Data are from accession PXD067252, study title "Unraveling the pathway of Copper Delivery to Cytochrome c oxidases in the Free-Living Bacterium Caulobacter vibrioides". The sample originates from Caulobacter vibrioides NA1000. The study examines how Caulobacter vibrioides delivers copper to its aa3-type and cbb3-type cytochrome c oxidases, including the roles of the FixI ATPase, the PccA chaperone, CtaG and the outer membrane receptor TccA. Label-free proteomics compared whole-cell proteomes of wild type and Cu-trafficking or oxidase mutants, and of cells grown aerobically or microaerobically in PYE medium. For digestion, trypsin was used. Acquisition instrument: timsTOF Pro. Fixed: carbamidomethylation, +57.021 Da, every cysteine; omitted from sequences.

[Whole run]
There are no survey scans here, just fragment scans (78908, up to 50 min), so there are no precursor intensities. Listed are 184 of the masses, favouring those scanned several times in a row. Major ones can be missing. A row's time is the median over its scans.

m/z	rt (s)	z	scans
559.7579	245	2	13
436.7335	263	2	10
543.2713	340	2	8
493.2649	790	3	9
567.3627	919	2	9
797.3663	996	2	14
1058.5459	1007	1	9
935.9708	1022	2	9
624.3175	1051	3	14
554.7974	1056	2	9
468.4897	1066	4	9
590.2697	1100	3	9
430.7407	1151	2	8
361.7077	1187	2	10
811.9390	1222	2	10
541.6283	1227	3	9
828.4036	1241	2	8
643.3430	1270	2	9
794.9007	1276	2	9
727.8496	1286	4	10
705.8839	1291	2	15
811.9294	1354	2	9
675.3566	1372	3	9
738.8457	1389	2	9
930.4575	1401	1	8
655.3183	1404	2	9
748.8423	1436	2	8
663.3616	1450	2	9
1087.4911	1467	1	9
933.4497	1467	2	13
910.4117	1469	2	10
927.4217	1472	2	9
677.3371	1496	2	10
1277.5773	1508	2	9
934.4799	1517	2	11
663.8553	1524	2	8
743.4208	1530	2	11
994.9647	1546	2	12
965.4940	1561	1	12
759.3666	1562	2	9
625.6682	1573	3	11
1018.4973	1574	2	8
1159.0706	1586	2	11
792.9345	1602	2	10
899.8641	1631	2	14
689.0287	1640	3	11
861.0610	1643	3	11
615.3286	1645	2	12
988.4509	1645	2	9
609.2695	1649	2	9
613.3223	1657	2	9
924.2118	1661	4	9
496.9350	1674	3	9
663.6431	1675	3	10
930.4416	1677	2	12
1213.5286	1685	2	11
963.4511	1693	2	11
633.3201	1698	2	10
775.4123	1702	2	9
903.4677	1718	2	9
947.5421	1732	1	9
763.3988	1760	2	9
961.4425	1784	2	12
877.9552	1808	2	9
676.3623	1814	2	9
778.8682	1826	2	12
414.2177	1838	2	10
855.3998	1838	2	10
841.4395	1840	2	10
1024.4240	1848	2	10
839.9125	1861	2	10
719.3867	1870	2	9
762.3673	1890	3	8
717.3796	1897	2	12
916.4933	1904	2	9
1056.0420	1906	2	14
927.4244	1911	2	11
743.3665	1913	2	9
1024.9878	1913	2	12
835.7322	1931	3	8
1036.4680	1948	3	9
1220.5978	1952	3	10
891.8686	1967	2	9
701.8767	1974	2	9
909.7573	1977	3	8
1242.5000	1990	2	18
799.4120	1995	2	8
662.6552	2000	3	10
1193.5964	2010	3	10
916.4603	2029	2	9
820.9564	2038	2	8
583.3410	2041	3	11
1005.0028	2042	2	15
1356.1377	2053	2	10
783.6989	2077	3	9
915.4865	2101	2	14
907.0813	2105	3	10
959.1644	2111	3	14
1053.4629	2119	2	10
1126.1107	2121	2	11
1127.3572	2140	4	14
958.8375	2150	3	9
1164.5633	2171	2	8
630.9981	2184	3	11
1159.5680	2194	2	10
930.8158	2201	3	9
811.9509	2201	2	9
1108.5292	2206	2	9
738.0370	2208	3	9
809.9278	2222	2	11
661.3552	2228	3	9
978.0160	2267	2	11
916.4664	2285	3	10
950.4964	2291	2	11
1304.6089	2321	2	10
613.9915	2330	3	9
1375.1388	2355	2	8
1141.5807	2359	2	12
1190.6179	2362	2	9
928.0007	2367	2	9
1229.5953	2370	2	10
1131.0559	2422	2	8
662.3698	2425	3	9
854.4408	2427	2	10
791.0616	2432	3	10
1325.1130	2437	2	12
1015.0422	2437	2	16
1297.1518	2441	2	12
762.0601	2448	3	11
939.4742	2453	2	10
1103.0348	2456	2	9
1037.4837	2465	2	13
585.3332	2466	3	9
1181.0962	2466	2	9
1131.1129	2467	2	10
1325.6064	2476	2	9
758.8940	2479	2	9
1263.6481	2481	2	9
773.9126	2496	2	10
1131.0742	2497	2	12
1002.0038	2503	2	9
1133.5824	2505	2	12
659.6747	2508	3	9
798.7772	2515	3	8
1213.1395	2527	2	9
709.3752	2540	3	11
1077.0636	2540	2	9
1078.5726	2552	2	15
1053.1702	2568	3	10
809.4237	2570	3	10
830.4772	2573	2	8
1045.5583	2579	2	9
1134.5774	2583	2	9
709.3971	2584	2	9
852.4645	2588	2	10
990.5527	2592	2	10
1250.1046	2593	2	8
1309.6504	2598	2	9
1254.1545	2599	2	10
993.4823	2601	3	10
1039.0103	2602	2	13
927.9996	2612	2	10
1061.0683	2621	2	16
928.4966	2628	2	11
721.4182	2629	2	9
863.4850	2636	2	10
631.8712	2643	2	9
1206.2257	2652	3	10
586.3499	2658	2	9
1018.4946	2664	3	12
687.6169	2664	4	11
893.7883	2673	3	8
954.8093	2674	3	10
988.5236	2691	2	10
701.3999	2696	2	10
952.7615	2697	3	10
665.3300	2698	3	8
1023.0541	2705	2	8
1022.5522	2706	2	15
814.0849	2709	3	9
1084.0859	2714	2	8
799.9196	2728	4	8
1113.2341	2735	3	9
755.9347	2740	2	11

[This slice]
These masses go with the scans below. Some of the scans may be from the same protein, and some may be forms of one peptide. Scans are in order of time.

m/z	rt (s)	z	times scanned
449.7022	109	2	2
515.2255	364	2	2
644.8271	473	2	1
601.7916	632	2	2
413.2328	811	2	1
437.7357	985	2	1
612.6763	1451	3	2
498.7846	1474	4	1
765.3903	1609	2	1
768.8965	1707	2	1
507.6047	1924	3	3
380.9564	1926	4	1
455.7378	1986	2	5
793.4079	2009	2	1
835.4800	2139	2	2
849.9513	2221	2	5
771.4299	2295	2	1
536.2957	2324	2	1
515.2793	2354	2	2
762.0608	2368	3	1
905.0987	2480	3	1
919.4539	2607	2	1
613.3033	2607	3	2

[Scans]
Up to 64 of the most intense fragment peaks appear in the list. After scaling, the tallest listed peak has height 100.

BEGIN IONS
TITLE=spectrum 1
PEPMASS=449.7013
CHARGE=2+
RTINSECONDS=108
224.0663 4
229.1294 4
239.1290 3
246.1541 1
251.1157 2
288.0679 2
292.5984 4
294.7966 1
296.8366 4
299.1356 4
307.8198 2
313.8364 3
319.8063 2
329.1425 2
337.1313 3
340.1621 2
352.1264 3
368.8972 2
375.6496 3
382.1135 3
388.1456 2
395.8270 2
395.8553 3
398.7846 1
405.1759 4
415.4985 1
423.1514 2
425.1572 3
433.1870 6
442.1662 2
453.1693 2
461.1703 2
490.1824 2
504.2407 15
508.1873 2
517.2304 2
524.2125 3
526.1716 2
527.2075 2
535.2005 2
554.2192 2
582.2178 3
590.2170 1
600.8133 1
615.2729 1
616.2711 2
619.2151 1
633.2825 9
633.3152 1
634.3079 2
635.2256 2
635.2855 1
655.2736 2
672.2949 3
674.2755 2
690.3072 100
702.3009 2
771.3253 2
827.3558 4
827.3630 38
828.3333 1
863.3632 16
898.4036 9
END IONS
Labelled peaks: y6 at 690.3072 | y7 at 827.3630 | y4 at 504.2407 | p at 898.4036 | y5 at 633.2825 | y7-H2O 2+ at 405.1759 | y2-NH3 at 229.1294 | b5 at 524.2125 | y6-H2O at 672.2949 | internal HGEE at 453.1693 | y2 at 246.1541 | y5-H2O at 615.2729
Candidate peptides:
* AHGEEEAR (prob. 90%)
Source protein: Tyrosine--tRNA ligase (tyrS, B8GWL9)

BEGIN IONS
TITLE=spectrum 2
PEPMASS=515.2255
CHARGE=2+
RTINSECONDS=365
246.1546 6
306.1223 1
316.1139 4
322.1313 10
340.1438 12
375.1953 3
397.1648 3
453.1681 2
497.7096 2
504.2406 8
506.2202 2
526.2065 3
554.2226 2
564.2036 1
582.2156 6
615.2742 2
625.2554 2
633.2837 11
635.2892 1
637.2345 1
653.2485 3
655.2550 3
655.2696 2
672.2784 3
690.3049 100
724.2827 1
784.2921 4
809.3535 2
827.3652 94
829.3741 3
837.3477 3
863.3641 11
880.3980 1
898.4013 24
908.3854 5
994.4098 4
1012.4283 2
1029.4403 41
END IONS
Compared with scan 1, this peptide measures about 131.05 Da heavier. Recurring here: that scan's y2, y4, y5, y6 and y7. Moved by the same mass: that scan's b5 to 655.2550 (b6 here).
Labelled peaks: y6 at 690.3049 | y7 at 827.3652 | p at 1029.4403 | y8 at 898.4013 | b3 at 340.1438 | y5 at 633.2837 | b3-H2O at 322.1313 | y4 at 504.2406 | y2 at 246.1546 | internal GEE at 316.1139 | b7 at 784.2921 | b6 at 655.2550 | y3 at 375.1953 | b4 at 397.1648 | b5 at 526.2065 | y5-H2O at 615.2742 | y7-H2O at 809.3535 | p-H2O 2+ at 506.2202 | y8-H2O at 880.3980 | b6-H2O at 637.2345
Candidate peptides:
* MAHGEEEAR (prob. 99%)
Source protein: Tyrosine--tRNA ligase (tyrS, B8GWL9)

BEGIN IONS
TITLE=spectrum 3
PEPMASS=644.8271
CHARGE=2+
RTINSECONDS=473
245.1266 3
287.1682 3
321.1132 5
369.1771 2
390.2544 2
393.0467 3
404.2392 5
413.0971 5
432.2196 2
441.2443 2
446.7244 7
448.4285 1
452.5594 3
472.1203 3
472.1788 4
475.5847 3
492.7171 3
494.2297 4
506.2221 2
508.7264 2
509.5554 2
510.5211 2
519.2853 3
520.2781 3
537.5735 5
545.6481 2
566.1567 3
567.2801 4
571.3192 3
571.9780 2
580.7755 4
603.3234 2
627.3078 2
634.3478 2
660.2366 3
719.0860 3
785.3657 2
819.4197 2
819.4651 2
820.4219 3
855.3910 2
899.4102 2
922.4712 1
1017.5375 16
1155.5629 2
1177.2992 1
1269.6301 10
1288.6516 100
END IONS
Labelled peaks: p at 1288.6516 | y9 at 1017.5375 | y4 at 519.2853 | b9 at 899.4102 | b4 at 369.1771 | y7 at 819.4197
Candidate peptides:
* VGDPTGKDESRK (prob. 90%)
Source protein: Tyrosine--tRNA ligase (tyrS, B8GWL9)

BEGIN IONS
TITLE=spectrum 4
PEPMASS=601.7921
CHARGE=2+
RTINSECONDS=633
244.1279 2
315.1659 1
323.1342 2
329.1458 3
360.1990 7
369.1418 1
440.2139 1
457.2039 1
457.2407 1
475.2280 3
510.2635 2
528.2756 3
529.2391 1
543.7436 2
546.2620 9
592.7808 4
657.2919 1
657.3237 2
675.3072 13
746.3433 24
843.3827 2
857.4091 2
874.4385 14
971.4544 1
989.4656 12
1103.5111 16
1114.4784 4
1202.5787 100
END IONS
Labelled peaks: p at 1202.5787 | y7 at 746.3433 | y10 at 1103.5111 | y8 at 874.4385 | y6 at 675.3072 | y9 at 989.4656 | y5 at 546.2620 | y3 at 360.1990 | p-H2O 2+ at 592.7808 | y4 at 475.2280 | b5 at 528.2756 | b3 at 329.1458 | b8 at 843.3827 | internal DK at 244.1279 | y10-NH3 2+ at 543.7436 | b5-H2O at 510.2635 | b6 at 657.3237 | y8-NH3 at 857.4091 | b4-NH3 at 440.2139 | b4 at 457.2407 | y6-H2O at 657.2919 | y5-NH3 at 529.2391 | y9-H2O at 971.4544 | internal DKA at 315.1659
Candidate peptides:
* VNDKAEADANR (prob. 99%)
Source protein: Tyrosine--tRNA ligase (tyrS, B8GWL9)

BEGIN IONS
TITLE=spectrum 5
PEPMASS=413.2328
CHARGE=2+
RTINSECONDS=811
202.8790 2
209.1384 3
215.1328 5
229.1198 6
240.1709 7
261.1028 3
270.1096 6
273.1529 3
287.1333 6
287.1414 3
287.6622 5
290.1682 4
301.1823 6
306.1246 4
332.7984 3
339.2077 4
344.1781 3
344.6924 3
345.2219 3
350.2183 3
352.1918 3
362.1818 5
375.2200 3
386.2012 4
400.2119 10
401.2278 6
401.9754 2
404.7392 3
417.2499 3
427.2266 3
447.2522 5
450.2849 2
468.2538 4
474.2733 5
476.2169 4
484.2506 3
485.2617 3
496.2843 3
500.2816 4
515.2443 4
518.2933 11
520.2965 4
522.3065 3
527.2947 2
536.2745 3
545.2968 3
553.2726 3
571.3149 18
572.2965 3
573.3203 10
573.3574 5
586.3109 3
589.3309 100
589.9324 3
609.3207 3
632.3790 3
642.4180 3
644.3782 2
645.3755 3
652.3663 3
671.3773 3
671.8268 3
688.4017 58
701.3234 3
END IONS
Labelled peaks: y5 at 589.3309 | y6 at 688.4017 | y5-H2O at 571.3149 | y4 at 518.2933 | y3-NH3 at 400.2119 | y2-NH3 at 287.1333 | y4-H2O at 500.2816 | y3 at 417.2499 | y5-NH3 at 572.2965 | b5 at 522.3065 | y6-NH3 at 671.3773 | a2 at 209.1384
Candidate peptides:
* HVATLER (prob. 99%)
Source protein: Cytosine-specific methyltransferase (CCNA_01085, A0A0H3C5I3)

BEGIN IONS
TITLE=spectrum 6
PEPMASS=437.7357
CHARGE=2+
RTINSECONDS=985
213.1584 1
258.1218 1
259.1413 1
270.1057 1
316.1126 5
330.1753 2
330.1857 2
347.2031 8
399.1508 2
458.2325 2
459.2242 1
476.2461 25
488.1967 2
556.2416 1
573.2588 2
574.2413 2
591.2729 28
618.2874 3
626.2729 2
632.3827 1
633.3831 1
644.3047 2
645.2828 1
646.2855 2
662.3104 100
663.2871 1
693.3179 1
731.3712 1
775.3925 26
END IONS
Labelled peaks: y6 at 662.3104 | y5 at 591.2729 | y7 at 775.3925 | y4 at 476.2461 | y3 at 347.2031 | internal ADE at 316.1126 | y6-H2O at 644.3047 | y5-H2O at 573.2588 | y4-H2O at 458.2325 | y3-NH3 at 330.1753 | y5-NH3 at 574.2413 | y6-NH3 at 645.2828 | b2 at 213.1584 | y2-NH3 at 259.1413 | y4-NH3 at 459.2242
Candidate peptides:
* VLADEATR (prob. 99%)
Source protein: Tyrosine--tRNA ligase (tyrS, B8GWL9)

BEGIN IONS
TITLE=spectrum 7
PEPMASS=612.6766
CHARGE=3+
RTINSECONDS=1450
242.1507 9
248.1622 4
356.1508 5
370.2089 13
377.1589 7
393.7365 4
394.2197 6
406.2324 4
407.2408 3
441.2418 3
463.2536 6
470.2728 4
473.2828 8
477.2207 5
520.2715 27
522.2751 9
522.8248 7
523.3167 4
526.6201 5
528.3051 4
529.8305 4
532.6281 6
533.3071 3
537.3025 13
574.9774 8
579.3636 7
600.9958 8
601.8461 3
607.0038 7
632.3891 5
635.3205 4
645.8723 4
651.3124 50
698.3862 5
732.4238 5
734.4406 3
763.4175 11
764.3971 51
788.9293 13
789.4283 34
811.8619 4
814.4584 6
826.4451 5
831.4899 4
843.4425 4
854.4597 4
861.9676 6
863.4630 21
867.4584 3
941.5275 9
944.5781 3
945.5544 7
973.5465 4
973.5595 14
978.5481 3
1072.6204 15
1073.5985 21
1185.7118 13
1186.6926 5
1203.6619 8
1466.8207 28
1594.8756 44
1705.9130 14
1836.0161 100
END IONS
Labelled peaks: p at 1836.0161 | y8 at 764.3971 | y7 at 651.3124 | y16 at 1594.8756 | y16-NH3 2+ at 789.4283 | y15 at 1466.8207 | y6 at 520.2715 | y11 at 1073.5985 | y9 at 863.4630 | b10 at 1072.6204 | b9 at 973.5595 | y17-NH3 at 1705.9130 | y11 2+ at 537.3025 | b11 at 1185.7118 | b3 at 370.2089 | y16-H2O 2+ at 788.9293 | b7 at 763.4175 | b2 at 242.1507 | y17 3+ at 574.9774 | p-NH3 3+ at 607.0038 | y5 at 463.2536 | y17 2+ at 861.9676 | internal AGHK at 394.2197 | y14 2+ at 698.3862 | b6 at 635.3205 | b8-NH3 at 843.4425 | b10-NH3 2+ at 528.3051 | y2 at 248.1622 | y4 at 406.2324 | b4 at 441.2418
Candidate peptides:
* LQQAGHKPIVLMGGGTTK (prob. 99%)
Source protein: Tyrosine--tRNA ligase (tyrS, B8GWL9)

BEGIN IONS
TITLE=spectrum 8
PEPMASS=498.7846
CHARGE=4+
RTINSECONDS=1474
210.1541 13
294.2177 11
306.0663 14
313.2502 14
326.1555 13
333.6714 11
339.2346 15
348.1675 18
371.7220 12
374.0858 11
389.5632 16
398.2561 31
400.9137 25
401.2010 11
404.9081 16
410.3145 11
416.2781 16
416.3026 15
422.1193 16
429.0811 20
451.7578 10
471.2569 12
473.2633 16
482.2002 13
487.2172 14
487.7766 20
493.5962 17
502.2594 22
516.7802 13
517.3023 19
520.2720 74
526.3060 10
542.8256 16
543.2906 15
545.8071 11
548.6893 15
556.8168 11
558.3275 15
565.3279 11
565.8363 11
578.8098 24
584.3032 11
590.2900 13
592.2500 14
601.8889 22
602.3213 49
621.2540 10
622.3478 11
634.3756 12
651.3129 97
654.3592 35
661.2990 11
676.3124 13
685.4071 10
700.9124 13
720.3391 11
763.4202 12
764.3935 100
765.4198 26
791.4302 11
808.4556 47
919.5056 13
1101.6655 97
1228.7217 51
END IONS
Compared with scan 7, the neutral mass is about 156.10 Da heavier. Recurring here: that scan's y6, y7 and y8. Shifted by that mass: that scan's b2 to 398.2561 (b3 here), b3 to 526.3060 (b4 here), b6 to 791.4302 (b7 here), b7 to 919.5056 (b8 here), b10 to 1228.7217 (b11 here).
Labelled peaks: y8 at 764.3935 | y7 at 651.3129 | y6 at 520.2720 | b11 at 1228.7217 | b6 at 654.3592 | b3 at 398.2561 | y6-H2O at 502.2594 | internal KPI at 339.2346 | y7 2+ at 326.1555 | b8 at 919.5056 | b10-NH3 2+ at 556.8168 | b10 2+ at 565.3279 | b7 at 791.4302 | b8-NH3 2+ at 451.7578 | b4 at 526.3060
Candidate peptides:
* RLQQAGHKPIVLMGGGTTK (prob. 99%)
Source protein: Tyrosine--tRNA ligase (tyrS, B8GWL9)

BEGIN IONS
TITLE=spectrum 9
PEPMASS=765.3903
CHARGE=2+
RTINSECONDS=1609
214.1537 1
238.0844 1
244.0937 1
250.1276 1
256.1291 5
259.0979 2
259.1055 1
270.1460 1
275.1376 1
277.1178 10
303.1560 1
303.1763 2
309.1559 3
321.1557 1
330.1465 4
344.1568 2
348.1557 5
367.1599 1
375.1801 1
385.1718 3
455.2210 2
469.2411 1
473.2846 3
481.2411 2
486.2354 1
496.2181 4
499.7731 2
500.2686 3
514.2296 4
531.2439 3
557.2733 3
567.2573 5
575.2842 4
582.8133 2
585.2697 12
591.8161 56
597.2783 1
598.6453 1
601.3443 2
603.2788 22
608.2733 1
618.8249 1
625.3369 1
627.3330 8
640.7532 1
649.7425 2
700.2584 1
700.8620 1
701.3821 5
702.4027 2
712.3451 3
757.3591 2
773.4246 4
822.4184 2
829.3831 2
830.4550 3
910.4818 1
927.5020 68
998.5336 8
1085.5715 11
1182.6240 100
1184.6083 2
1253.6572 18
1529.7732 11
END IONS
Labelled peaks: y13 at 1182.6240 | y10 at 927.5020 | y13 2+ at 591.8161 | b6 at 603.2788 | y14 at 1253.6572 | b6-H2O at 585.2697 | y12 at 1085.5715 | p at 1529.7732 | b2 at 277.1178 | y11 at 998.5336 | y14 2+ at 627.3330 | b3 at 348.1557 | internal APS at 256.1291 | a6 at 575.2842 | b5-H2O at 514.2296 | y8 at 773.4246 | b3-H2O at 330.1465 | y4 at 473.2846 | y9 at 830.4550 | y7 at 702.4027 | y11 2+ at 499.7731 | y13-H2O 2+ at 582.8133 | y2 at 303.1763 | y6 at 601.3443 | internal PSAPGA at 481.2411 | b8 at 757.3591 | b2-H2O at 259.1055 | y10-NH3 at 910.4818 | y14-NH3 2+ at 618.8249 | y15 2+ at 700.8620
Candidate peptides:
* EFAPSAPGATGAAVQR (prob. 99%)
Source protein: Holdfast synthesis protein HfsA (hfsA, A0A0H3CCB5)

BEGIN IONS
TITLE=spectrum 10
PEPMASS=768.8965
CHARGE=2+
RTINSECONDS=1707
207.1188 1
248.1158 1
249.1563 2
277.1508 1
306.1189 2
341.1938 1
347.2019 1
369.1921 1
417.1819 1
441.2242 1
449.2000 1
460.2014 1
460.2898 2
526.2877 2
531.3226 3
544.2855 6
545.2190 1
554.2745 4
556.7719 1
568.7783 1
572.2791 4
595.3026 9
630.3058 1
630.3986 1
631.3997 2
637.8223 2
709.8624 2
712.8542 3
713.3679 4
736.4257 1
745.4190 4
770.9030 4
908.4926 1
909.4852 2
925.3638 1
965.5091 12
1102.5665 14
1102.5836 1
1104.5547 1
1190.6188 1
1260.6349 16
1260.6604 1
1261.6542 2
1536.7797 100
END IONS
Labelled peaks: p at 1536.7797 | y12 at 1260.6349 | y10 at 1102.5665 | y9 at 965.5091 | y11 2+ at 595.3026 | a5 at 544.2855 | y7 at 745.4190 | b5-H2O at 554.2745 | b5 at 572.2791 | y5 at 531.3226 | y4 at 460.2898 | a2 at 249.1563 | y6 at 630.3986 | y8 at 908.4926 | b2 at 277.1508 | y3 at 347.2019
Candidate peptides:
* IYASHGYDVALTAR (prob. 99%)
Source protein: Ketoacyl reductase hetN (hetN, A0A0H3C620)

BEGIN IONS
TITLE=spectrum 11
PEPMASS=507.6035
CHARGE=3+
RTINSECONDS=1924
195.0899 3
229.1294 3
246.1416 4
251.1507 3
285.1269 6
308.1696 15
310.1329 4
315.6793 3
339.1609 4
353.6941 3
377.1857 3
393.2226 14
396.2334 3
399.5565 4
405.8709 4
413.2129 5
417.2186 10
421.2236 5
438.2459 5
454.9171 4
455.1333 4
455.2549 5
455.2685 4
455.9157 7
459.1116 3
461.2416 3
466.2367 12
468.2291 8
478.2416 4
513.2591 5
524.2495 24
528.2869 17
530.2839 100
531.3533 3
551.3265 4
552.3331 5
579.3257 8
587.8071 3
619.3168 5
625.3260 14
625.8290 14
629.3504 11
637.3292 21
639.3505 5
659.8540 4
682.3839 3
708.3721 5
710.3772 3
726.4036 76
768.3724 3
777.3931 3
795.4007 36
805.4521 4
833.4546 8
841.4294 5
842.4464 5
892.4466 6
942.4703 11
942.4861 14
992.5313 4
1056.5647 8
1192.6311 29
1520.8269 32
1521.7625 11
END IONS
Labelled peaks: y4 at 530.2839 | y6 at 726.4036 | b8 at 795.4007 | y10 at 1192.6311 | y9 2+ at 528.2869 | internal IGH at 308.1696 | y3 at 393.2226 | y8 at 942.4861 | y11 2+ at 625.3260 | y11 2+ 13C at 625.8290 | b5 at 466.2367 | y5 at 629.3504 | y11 3+ at 417.2186 | b6 at 579.3257 | b9 at 892.4466 | y13-H2O 2+ at 708.3721 | y7 2+ at 421.2236 | a5 at 438.2459 | y4-NH3 at 513.2591 | y12 3+ 13C at 455.2549 | y7 at 841.4294 | a6 at 551.3265 | y12 3+ at 454.9171 | internal HL at 251.1507 | b8-H2O at 777.3931 | y10-H2O 2+ at 587.8071 | y2-NH3 at 229.1294 | internal GH at 195.0899
Candidate peptides:
* SAIGHLTDPVHFAR (prob. 99%)
Source protein: Cytosine-specific methyltransferase (CCNA_01085, A0A0H3C5I3)

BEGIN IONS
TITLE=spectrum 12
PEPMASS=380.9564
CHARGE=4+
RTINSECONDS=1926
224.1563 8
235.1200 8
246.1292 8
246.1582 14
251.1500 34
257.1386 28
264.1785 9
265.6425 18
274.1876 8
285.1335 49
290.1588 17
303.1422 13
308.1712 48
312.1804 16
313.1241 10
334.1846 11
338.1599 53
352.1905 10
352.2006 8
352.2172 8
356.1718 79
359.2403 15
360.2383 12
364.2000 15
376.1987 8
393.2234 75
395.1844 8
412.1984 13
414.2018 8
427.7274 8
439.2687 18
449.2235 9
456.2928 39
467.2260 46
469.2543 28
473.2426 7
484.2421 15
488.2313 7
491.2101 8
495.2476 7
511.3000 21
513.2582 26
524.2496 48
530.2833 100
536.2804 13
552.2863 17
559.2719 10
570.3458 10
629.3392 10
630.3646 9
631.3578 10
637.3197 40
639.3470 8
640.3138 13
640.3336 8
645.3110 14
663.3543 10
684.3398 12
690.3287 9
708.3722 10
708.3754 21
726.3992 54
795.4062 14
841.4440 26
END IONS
Same neutral mass as scan 11, at another charge and at about the same time. Recurring here: scan 11's b8, y3, y4, y5, y6 and y7.
Labelled peaks: y4 at 530.2833 | y3 at 393.2234 | y6 at 726.3992 | internal IGH at 308.1712 | internal HLTD at 467.2260 | y4-NH3 at 513.2582 | y7 at 841.4440 | y13-H2O 2+ at 708.3754 | y4 2+ at 265.6425 | y2 at 246.1582 | b8 at 795.4062 | internal PVH at 334.1846 | y5 at 629.3392 | y3-NH3 at 376.1987
Candidate peptides:
* SAIGHLTDPVHFAR (prob. 90%)
Source protein: Cytosine-specific methyltransferase (CCNA_01085, A0A0H3C5I3)
Probable co-eluting peptide: AFHLTNPIAR [z=3] - b3 at 356.1718 | y3 at 359.2403 | y4 at 456.2928 | b4 at 469.2543

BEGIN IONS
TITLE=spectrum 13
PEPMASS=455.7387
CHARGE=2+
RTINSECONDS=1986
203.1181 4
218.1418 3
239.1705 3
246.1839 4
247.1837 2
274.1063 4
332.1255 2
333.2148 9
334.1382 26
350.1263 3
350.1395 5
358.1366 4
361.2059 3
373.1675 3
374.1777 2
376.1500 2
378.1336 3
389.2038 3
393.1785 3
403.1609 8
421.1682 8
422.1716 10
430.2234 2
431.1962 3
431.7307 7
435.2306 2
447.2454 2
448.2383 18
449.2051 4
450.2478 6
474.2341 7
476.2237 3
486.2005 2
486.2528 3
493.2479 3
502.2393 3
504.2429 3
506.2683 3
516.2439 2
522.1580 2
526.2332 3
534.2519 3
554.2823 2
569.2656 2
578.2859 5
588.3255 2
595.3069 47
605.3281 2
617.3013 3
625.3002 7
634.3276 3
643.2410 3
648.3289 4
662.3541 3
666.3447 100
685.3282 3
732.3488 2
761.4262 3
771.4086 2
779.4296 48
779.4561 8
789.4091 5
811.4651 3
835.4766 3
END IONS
Labelled peaks: y6 at 666.3447 | y7 at 779.4296 | y5 at 595.3069 | internal AFD at 334.1382 | y4 at 448.2383 | y3 at 333.2148 | internal AFDS at 421.1682 | y5-NH3 at 578.2859 | internal FDSV at 449.2051 | y6-H2O at 648.3289 | y2 at 246.1839 | y7-H2O at 761.4262 | y4-H2O at 430.2234
Candidate peptides:
* MLAFDSVK (prob. 99%)
Source protein: Tyrosine--tRNA ligase (tyrS, B8GWL9)

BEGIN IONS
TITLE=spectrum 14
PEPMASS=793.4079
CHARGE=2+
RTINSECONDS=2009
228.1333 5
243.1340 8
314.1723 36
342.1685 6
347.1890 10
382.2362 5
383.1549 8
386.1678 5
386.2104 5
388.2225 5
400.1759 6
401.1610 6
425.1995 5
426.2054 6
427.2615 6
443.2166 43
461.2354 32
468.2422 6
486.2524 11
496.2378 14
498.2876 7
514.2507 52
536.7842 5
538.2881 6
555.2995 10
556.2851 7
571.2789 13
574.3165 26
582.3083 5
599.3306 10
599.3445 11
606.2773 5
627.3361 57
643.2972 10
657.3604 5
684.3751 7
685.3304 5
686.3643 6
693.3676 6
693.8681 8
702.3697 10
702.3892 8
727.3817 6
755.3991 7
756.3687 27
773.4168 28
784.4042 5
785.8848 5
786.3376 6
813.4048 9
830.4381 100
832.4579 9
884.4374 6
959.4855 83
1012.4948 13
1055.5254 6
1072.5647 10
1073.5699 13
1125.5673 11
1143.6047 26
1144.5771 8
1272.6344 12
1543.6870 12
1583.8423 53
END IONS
Labelled peaks: y8 at 830.4381 | y9 at 959.4855 | b6 at 627.3361 | b5 at 514.2507 | b4 at 443.2166 | b3 at 314.1723 | y4 at 461.2354 | y7 at 773.4168 | b7 at 756.3687 | y5 at 574.3165 | y11 at 1143.6047 | b5-H2O at 496.2378 | y10 13C at 1073.5699 | b10 at 1012.4948 | y12 at 1272.6344 | a5 at 486.2524 | a6 at 599.3445 | b11 at 1125.5673 | y6 at 702.3697 | y10 at 1072.5647 | y3 at 347.1890 | b8 at 813.4048 | y13 2+ 13C at 693.8681 | internal EL at 243.1340 | y6-H2O at 684.3751 | y7-H2O at 755.3991 | b9 at 884.4374 | y10-NH3 at 1055.5254 | y13 2+ at 693.3676 | y10 2+ at 536.7842 | b4-H2O at 425.1995 | internal IN at 228.1333 | internal EGAQ at 386.1678 | p-H2O 2+ at 784.4042
Candidate peptides:
* AELEALEGAQINEAK (prob. 99%)
Source protein: Tyrosine--tRNA ligase (tyrS, B8GWL9)

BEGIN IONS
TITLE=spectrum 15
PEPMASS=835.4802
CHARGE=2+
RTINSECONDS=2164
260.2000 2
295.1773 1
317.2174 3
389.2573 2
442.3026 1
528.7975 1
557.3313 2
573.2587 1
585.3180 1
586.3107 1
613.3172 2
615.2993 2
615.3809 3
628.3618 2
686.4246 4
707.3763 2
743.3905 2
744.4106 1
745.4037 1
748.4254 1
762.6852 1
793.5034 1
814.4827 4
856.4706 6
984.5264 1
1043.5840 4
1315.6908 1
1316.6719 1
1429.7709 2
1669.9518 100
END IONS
Labelled peaks: p at 1669.9518 | b8 at 856.4706 | y7 at 686.4246 | y8 at 814.4827 | y3 at 317.2174 | y6 at 615.3809 | b6 at 628.3618 | b5 at 557.3313 | b7 at 743.3905 | y2 at 260.2000 | b9 at 984.5264 | y13 at 1315.6908 | b11 2+ at 585.3180 | b4 at 442.3026
Candidate peptides:
* KLLSDADIQANIAGIK (prob. 99%)
Source protein: Tyrosine--tRNA ligase (tyrS, B8GWL9)

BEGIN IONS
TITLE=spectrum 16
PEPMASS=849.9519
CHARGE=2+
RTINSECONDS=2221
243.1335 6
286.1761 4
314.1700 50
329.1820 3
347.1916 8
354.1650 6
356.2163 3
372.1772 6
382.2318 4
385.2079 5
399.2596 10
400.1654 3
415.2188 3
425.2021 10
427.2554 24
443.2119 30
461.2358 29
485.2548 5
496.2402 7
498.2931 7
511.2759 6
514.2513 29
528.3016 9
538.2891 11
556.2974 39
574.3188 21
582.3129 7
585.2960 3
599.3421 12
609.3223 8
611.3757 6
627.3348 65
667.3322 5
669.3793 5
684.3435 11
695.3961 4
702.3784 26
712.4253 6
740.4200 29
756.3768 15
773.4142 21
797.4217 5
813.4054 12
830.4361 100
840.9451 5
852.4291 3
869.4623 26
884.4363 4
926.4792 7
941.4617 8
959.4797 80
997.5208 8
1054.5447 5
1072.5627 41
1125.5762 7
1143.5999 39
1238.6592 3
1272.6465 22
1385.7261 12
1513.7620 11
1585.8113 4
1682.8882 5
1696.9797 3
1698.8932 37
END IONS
Compared with scan 14, this peptide measures about 113.09 Da heavier. The peaks in common include scan 14's y5, y6, y7, y8, y9, y10, y11 and y12. Moved by the same mass: scan 14's b3 to 427.2554 (b4 here), b4 to 556.2974 (b5 here), b5 to 627.3348 (b6 here), b6 to 740.4200 (b7 here), b7 to 869.4623 (b8 here).
Labelled peaks: y8 at 830.4361 | y9 at 959.4797 | b6 at 627.3348 | b3 at 314.1700 | y10 at 1072.5627 | y11 at 1143.5999 | b5 at 556.2974 | p at 1698.8932 | internal AELE at 443.2119 | b7 at 740.4200 | y4 at 461.2358 | b8 at 869.4623 | y6 at 702.3784 | b4 at 427.2554 | y12 at 1272.6465 | y5 at 574.3188 | y7 at 773.4142 | y13 at 1385.7261 | a6 at 599.3421 | y8-NH3 at 813.4054 | b5-H2O at 538.2891 | a4 at 399.2596 | a5 at 528.3016 | y9-H2O at 941.4617 | b10 at 997.5208 | y3 at 347.1916 | b6-H2O at 609.3223 | b11 at 1125.5762 | b9 at 926.4792 | internal EL at 243.1335 | internal ELE-H2O at 354.1650 | a7 at 712.4253 | internal ELE at 372.1772 | y10-H2O at 1054.5447 | p-H2O 2+ at 840.9451 | y15 at 1585.8113 | a3 at 286.1761 | b12 at 1238.6592 | y3-H2O at 329.1820
Candidate peptides:
* IAELEALEGAQINEAK (prob. 99%)
Source protein: Tyrosine--tRNA ligase (tyrS, B8GWL9)

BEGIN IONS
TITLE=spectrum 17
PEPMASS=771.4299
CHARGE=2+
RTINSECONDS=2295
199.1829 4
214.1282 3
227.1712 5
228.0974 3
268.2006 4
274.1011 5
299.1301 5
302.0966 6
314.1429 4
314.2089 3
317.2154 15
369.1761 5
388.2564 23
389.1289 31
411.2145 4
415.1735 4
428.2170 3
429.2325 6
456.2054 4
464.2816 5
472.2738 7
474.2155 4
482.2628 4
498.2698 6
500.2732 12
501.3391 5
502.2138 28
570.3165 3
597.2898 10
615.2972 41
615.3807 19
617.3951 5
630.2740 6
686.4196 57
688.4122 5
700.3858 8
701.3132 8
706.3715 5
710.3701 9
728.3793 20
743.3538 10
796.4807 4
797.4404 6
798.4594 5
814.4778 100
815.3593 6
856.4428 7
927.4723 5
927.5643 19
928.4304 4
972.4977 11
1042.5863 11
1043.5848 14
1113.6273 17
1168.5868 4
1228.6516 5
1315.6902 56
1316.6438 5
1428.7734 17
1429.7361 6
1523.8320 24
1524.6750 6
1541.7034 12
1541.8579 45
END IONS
Relative to scan 15, this peptide measures about 128.10 Da lighter. Recurring here: scan 15's y3, y6, y7, y8 and y13. Moved by the same mass: that scan's b4 to 314.2089 (b3 here), b5 to 429.2325 (b4 here), b6 to 500.2732 (b5 here), b7 to 615.2972 (b6 here), b8 to 728.3793 (b7 here).
Labelled peaks: y8 at 814.4778 | y7 at 686.4196 | y13 at 1315.6902 | p at 1541.8579 | b6 at 615.2972 | internal SDAD at 389.1289 | y4 at 388.2564 | b7 at 728.3793 | y6 at 615.3807 | y9 at 927.5643 | y14 at 1428.7734 | y11 at 1113.6273 | y3 at 317.2154 | y10 13C at 1043.5848 | b5 at 500.2732 | y10 at 1042.5863 | b6-H2O at 597.2898 | b7-H2O at 710.3701 | a7 at 700.3858 | b8 at 856.4428 | a5 at 472.2738 | internal DAD at 302.0966 | b4 at 429.2325 | y8-NH3 at 797.4404 | y9 2+ at 464.2816 | y12 at 1228.6516 | y14-NH3 2+ at 706.3715 | b2 at 227.1712 | y5 at 501.3391 | internal SDA at 274.1011 | b9 at 927.4723 | internal QAN at 314.1429 | b5-H2O at 482.2628 | a2 at 199.1829 | b3 at 314.2089 | internal ADIQ at 428.2170
Candidate peptides:
* LLSDADIQANIAGIK (prob. 99%)
Source protein: Tyrosine--tRNA ligase (tyrS, B8GWL9)

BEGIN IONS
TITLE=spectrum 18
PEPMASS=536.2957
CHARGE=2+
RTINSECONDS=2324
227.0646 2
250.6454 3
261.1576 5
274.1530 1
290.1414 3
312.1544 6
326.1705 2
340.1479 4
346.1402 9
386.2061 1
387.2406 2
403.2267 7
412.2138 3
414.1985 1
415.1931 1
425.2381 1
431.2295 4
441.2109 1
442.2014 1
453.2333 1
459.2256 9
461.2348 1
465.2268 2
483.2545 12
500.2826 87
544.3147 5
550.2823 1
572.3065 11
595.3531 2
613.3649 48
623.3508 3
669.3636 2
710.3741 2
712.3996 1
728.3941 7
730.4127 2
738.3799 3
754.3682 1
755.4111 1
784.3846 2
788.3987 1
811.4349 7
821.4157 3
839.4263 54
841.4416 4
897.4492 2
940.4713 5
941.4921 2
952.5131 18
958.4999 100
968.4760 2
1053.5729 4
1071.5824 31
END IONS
Labelled peaks: y8 at 958.4999 | y4 at 500.2826 | y5 at 613.3649 | p at 1071.5824 | y4-NH3 at 483.2545 | b5 at 572.3065 | b4 at 459.2256 | internal FT(-h2o)D at 346.1402 | y7 at 811.4349 | y3 at 403.2267 | y6 at 728.3941 | internal T(-h2o)DL at 312.1544 | b2 at 261.1576 | y8-H2O at 940.4713 | a5 at 544.3147 | a4 at 431.2295 | y2 at 290.1414 | y4 2+ at 250.6454 | y5-H2O at 595.3531 | y6-H2O at 710.3741 | internal DLP at 326.1705 | b6 at 669.3636 | b4-H2O at 441.2109 | y3-NH3 at 386.2061
Candidate peptides:
* LFT(-h2o)DLPLDR (prob. 85%)
Source protein: Tyrosine--tRNA ligase (tyrS, B8GWL9)

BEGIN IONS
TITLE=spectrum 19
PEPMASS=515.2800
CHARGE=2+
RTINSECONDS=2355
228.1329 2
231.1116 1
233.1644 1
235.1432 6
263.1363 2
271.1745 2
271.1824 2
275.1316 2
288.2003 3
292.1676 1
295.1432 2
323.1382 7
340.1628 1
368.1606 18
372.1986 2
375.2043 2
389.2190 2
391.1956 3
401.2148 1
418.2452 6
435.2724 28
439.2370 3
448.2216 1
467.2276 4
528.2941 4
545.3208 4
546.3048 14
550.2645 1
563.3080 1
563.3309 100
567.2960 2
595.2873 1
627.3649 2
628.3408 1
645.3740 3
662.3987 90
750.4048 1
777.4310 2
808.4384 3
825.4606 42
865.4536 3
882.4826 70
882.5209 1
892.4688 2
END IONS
Labelled peaks: y4 at 563.3309 | y5 at 662.3987 | y7 at 882.4826 | y6 at 825.4606 | y3 at 435.2724 | b3 at 368.1606 | y4-NH3 at 546.3048 | y3-NH3 at 418.2452 | b4 at 467.2276 | y4-H2O at 545.3208 | y2 at 288.2003 | y7-NH3 at 865.4536 | internal YVQ at 391.1956 | y5-NH3 at 645.3740 | a4 at 439.2370 | y6-NH3 at 808.4384 | a5 at 567.2960 | internal QFL at 389.2190 | internal VQF at 375.2043 | y2-NH3 at 271.1745 | internal VQ at 228.1329 | internal GYVQ at 448.2216 | b5 at 595.2873 | a3 at 340.1628
Candidate peptides:
* FGYVQFLR (prob. 99%)
Source protein: Tyrosine--tRNA ligase (tyrS, B8GWL9)

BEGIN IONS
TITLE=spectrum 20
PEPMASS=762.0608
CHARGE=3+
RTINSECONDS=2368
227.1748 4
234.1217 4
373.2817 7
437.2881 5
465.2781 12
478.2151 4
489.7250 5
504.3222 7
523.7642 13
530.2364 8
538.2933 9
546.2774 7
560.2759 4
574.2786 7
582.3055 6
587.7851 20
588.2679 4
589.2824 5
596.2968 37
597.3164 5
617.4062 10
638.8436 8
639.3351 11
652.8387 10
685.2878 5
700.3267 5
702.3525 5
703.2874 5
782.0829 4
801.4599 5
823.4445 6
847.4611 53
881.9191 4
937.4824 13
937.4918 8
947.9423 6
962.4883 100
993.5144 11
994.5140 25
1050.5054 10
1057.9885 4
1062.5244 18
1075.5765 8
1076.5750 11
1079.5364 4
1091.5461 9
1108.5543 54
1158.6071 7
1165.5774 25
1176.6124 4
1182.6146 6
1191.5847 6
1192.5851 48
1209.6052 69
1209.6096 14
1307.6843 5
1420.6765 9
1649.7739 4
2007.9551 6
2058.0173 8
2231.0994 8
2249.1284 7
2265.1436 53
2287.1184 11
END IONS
Labelled peaks: -
Candidate peptides: unidentified
Seems to contain ions of: IITHPNFNGNTLDNDIMLIK [z=3] - b2 at 227.1748 | y3 at 373.2817 | y4 at 504.3222 | y5 at 617.4062 | b7 at 823.4445 | b8 at 937.4918 | b9 at 994.5140 | b10 at 1108.5543 | b11 at 1209.6052

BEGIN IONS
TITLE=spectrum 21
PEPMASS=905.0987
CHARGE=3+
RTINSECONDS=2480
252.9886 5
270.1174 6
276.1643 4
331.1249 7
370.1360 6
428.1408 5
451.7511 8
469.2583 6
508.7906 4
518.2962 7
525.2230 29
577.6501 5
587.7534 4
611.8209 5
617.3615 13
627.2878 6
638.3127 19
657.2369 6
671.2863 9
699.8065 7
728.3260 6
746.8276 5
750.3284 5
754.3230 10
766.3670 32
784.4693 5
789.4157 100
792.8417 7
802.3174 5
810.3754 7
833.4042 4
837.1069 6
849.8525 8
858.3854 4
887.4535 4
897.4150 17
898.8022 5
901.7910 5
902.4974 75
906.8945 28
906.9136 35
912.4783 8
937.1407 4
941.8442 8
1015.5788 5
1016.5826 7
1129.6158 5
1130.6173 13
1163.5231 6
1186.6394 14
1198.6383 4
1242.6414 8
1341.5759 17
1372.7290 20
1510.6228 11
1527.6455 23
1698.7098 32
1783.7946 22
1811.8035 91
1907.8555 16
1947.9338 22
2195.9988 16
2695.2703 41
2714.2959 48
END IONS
Labelled peaks: y7 at 789.4157 | b17 at 1811.8035 | y8 at 902.4974 | b7 at 766.3670 | b16 at 1698.7098 | b5 at 525.2230 | b14 at 1527.6455 | a17 at 1783.7946 | y18 at 1947.9338 | y12 at 1372.7290 | b6 at 638.3127 | b13 at 1341.5759 | b8 at 897.4150 | b21 at 2195.9988 | b18-NH3 at 1907.8555 | y11 at 1186.6394 | y5 at 617.3615 | b14-NH3 at 1510.6228 | b13 2+ at 671.2863 | y8 2+ at 451.7511 | b16 2+ at 849.8525 | b15 2+ at 792.8417 | y4 at 518.2962 | internal SDQ at 331.1249 | y9 13C at 1016.5826 | y9 at 1015.5788 | y10 at 1129.6158 | y2 at 276.1643
Candidate peptides:
* AHGCVLQMGGSDQWGNILN(deam)GVELTR (prob. 95%)
Source protein: Tyrosine--tRNA ligase (tyrS, B8GWL9)

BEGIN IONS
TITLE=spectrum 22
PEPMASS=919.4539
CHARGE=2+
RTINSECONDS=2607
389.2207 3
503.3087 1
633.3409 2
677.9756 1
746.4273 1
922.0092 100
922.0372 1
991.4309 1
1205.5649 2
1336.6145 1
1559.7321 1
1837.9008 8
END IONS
Labelled peaks: p at 1837.9008 | b3 at 389.2207 | b5 at 633.3409 | y10 at 1205.5649 | y13-H2O at 1559.7321 | y11 at 1336.6145 | y8 at 991.4309 | b6 at 746.4273
Candidate peptides:
* FLQLMLTSVCEMTHK (prob. 90%)
Source protein: Ketoacyl reductase hetN (hetN, A0A0H3C620)

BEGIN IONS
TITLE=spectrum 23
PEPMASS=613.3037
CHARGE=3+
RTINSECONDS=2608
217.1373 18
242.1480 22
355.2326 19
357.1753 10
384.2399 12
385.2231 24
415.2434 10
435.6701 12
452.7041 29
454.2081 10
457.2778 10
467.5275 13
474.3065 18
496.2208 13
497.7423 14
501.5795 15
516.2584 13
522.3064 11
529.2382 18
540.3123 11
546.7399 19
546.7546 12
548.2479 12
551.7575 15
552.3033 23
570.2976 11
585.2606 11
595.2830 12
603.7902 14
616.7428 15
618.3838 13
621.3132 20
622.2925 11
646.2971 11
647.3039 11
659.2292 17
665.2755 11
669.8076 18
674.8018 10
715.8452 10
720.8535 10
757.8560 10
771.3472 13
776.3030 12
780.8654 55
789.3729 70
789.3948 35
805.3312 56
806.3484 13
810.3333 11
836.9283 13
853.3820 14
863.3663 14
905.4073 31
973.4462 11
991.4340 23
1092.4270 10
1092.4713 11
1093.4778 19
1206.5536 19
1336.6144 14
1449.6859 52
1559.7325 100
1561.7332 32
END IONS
Labelled peaks: y13-H2O at 1559.7325 | y13 2+ at 789.3729 | y6 at 805.3312 | y13-NH3 2+ at 780.8654 | y12 at 1449.6859 | y7 2+ at 452.7041 | y3 at 385.2231 | y8 at 991.4340 | internal LQ at 242.1480 | y9 2+ at 546.7399 | internal LQL at 355.2326 | y11 at 1336.6144 | y4 at 516.2584 | y14-H2O 2+ at 836.9283 | y8 2+ at 496.2208 | y9 at 1092.4713
Candidate peptides:
* FLQLMLTSVCEMTHK (prob. 99%)
Source protein: Ketoacyl reductase hetN (hetN, A0A0H3C620)

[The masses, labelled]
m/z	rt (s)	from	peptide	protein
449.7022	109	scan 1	AHGEEEAR	tyrS
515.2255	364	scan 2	MAHGEEEAR	tyrS
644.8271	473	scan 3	VGDPTGKDESRK	tyrS
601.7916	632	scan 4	VNDKAEADANR	tyrS
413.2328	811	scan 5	HVATLER	Cytosine-specific methyltransferase (A0A0H3C5I3)
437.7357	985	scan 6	VLADEATR	tyrS
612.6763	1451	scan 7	LQQAGHKPIVLMGGGTTK	tyrS
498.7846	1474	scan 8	RLQQAGHKPIVLMGGGTTK	tyrS
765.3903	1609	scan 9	EFAPSAPGATGAAVQR	hfsA
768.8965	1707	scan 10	IYASHGYDVALTAR	hetN
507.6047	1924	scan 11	SAIGHLTDPVHFAR	Cytosine-specific methyltransferase (A0A0H3C5I3)
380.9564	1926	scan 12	SAIGHLTDPVHFAR	Cytosine-specific methyltransferase (A0A0H3C5I3)
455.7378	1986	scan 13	MLAFDSVK	tyrS
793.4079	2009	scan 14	AELEALEGAQINEAK	tyrS
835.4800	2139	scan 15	KLLSDADIQANIAGIK	tyrS
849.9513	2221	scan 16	IAELEALEGAQINEAK	tyrS
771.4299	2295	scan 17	LLSDADIQANIAGIK	tyrS
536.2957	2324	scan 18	LFT(-h2o)DLPLDR	tyrS
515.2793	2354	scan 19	FGYVQFLR	tyrS
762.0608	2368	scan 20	unknown	-
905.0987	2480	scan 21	AHGCVLQMGGSDQWGNILN(deam)GVELTR	tyrS
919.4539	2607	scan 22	FLQLMLTSVCEMTHK	hetN
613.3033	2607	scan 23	FLQLMLTSVCEMTHK	hetN

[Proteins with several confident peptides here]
- Scans 1, 2, 3, 4, 6, 7, 8, 13, 14, 15, 16, 17, 18, 19 and 21: 15 peptides of Tyrosine--tRNA ligase (tyrS, B8GWL9). These scans cover residues 65-110, 138-145, 156-163, 193-217, 278-302, 304-320 and 382-392 of its 419 residues.
- Scans 5, 11 and 12: 2 peptides of Cytosine-specific methyltransferase (CCNA_01085, A0A0H3C5I3). These scans cover residues 132-138 and 199-212 of its 335 residues.
- Scans 10, 22 and 23: 2 peptides of Ketoacyl reductase hetN (hetN, A0A0H3C620). These scans cover residues 22-35 and 108-122 of its 266 residues.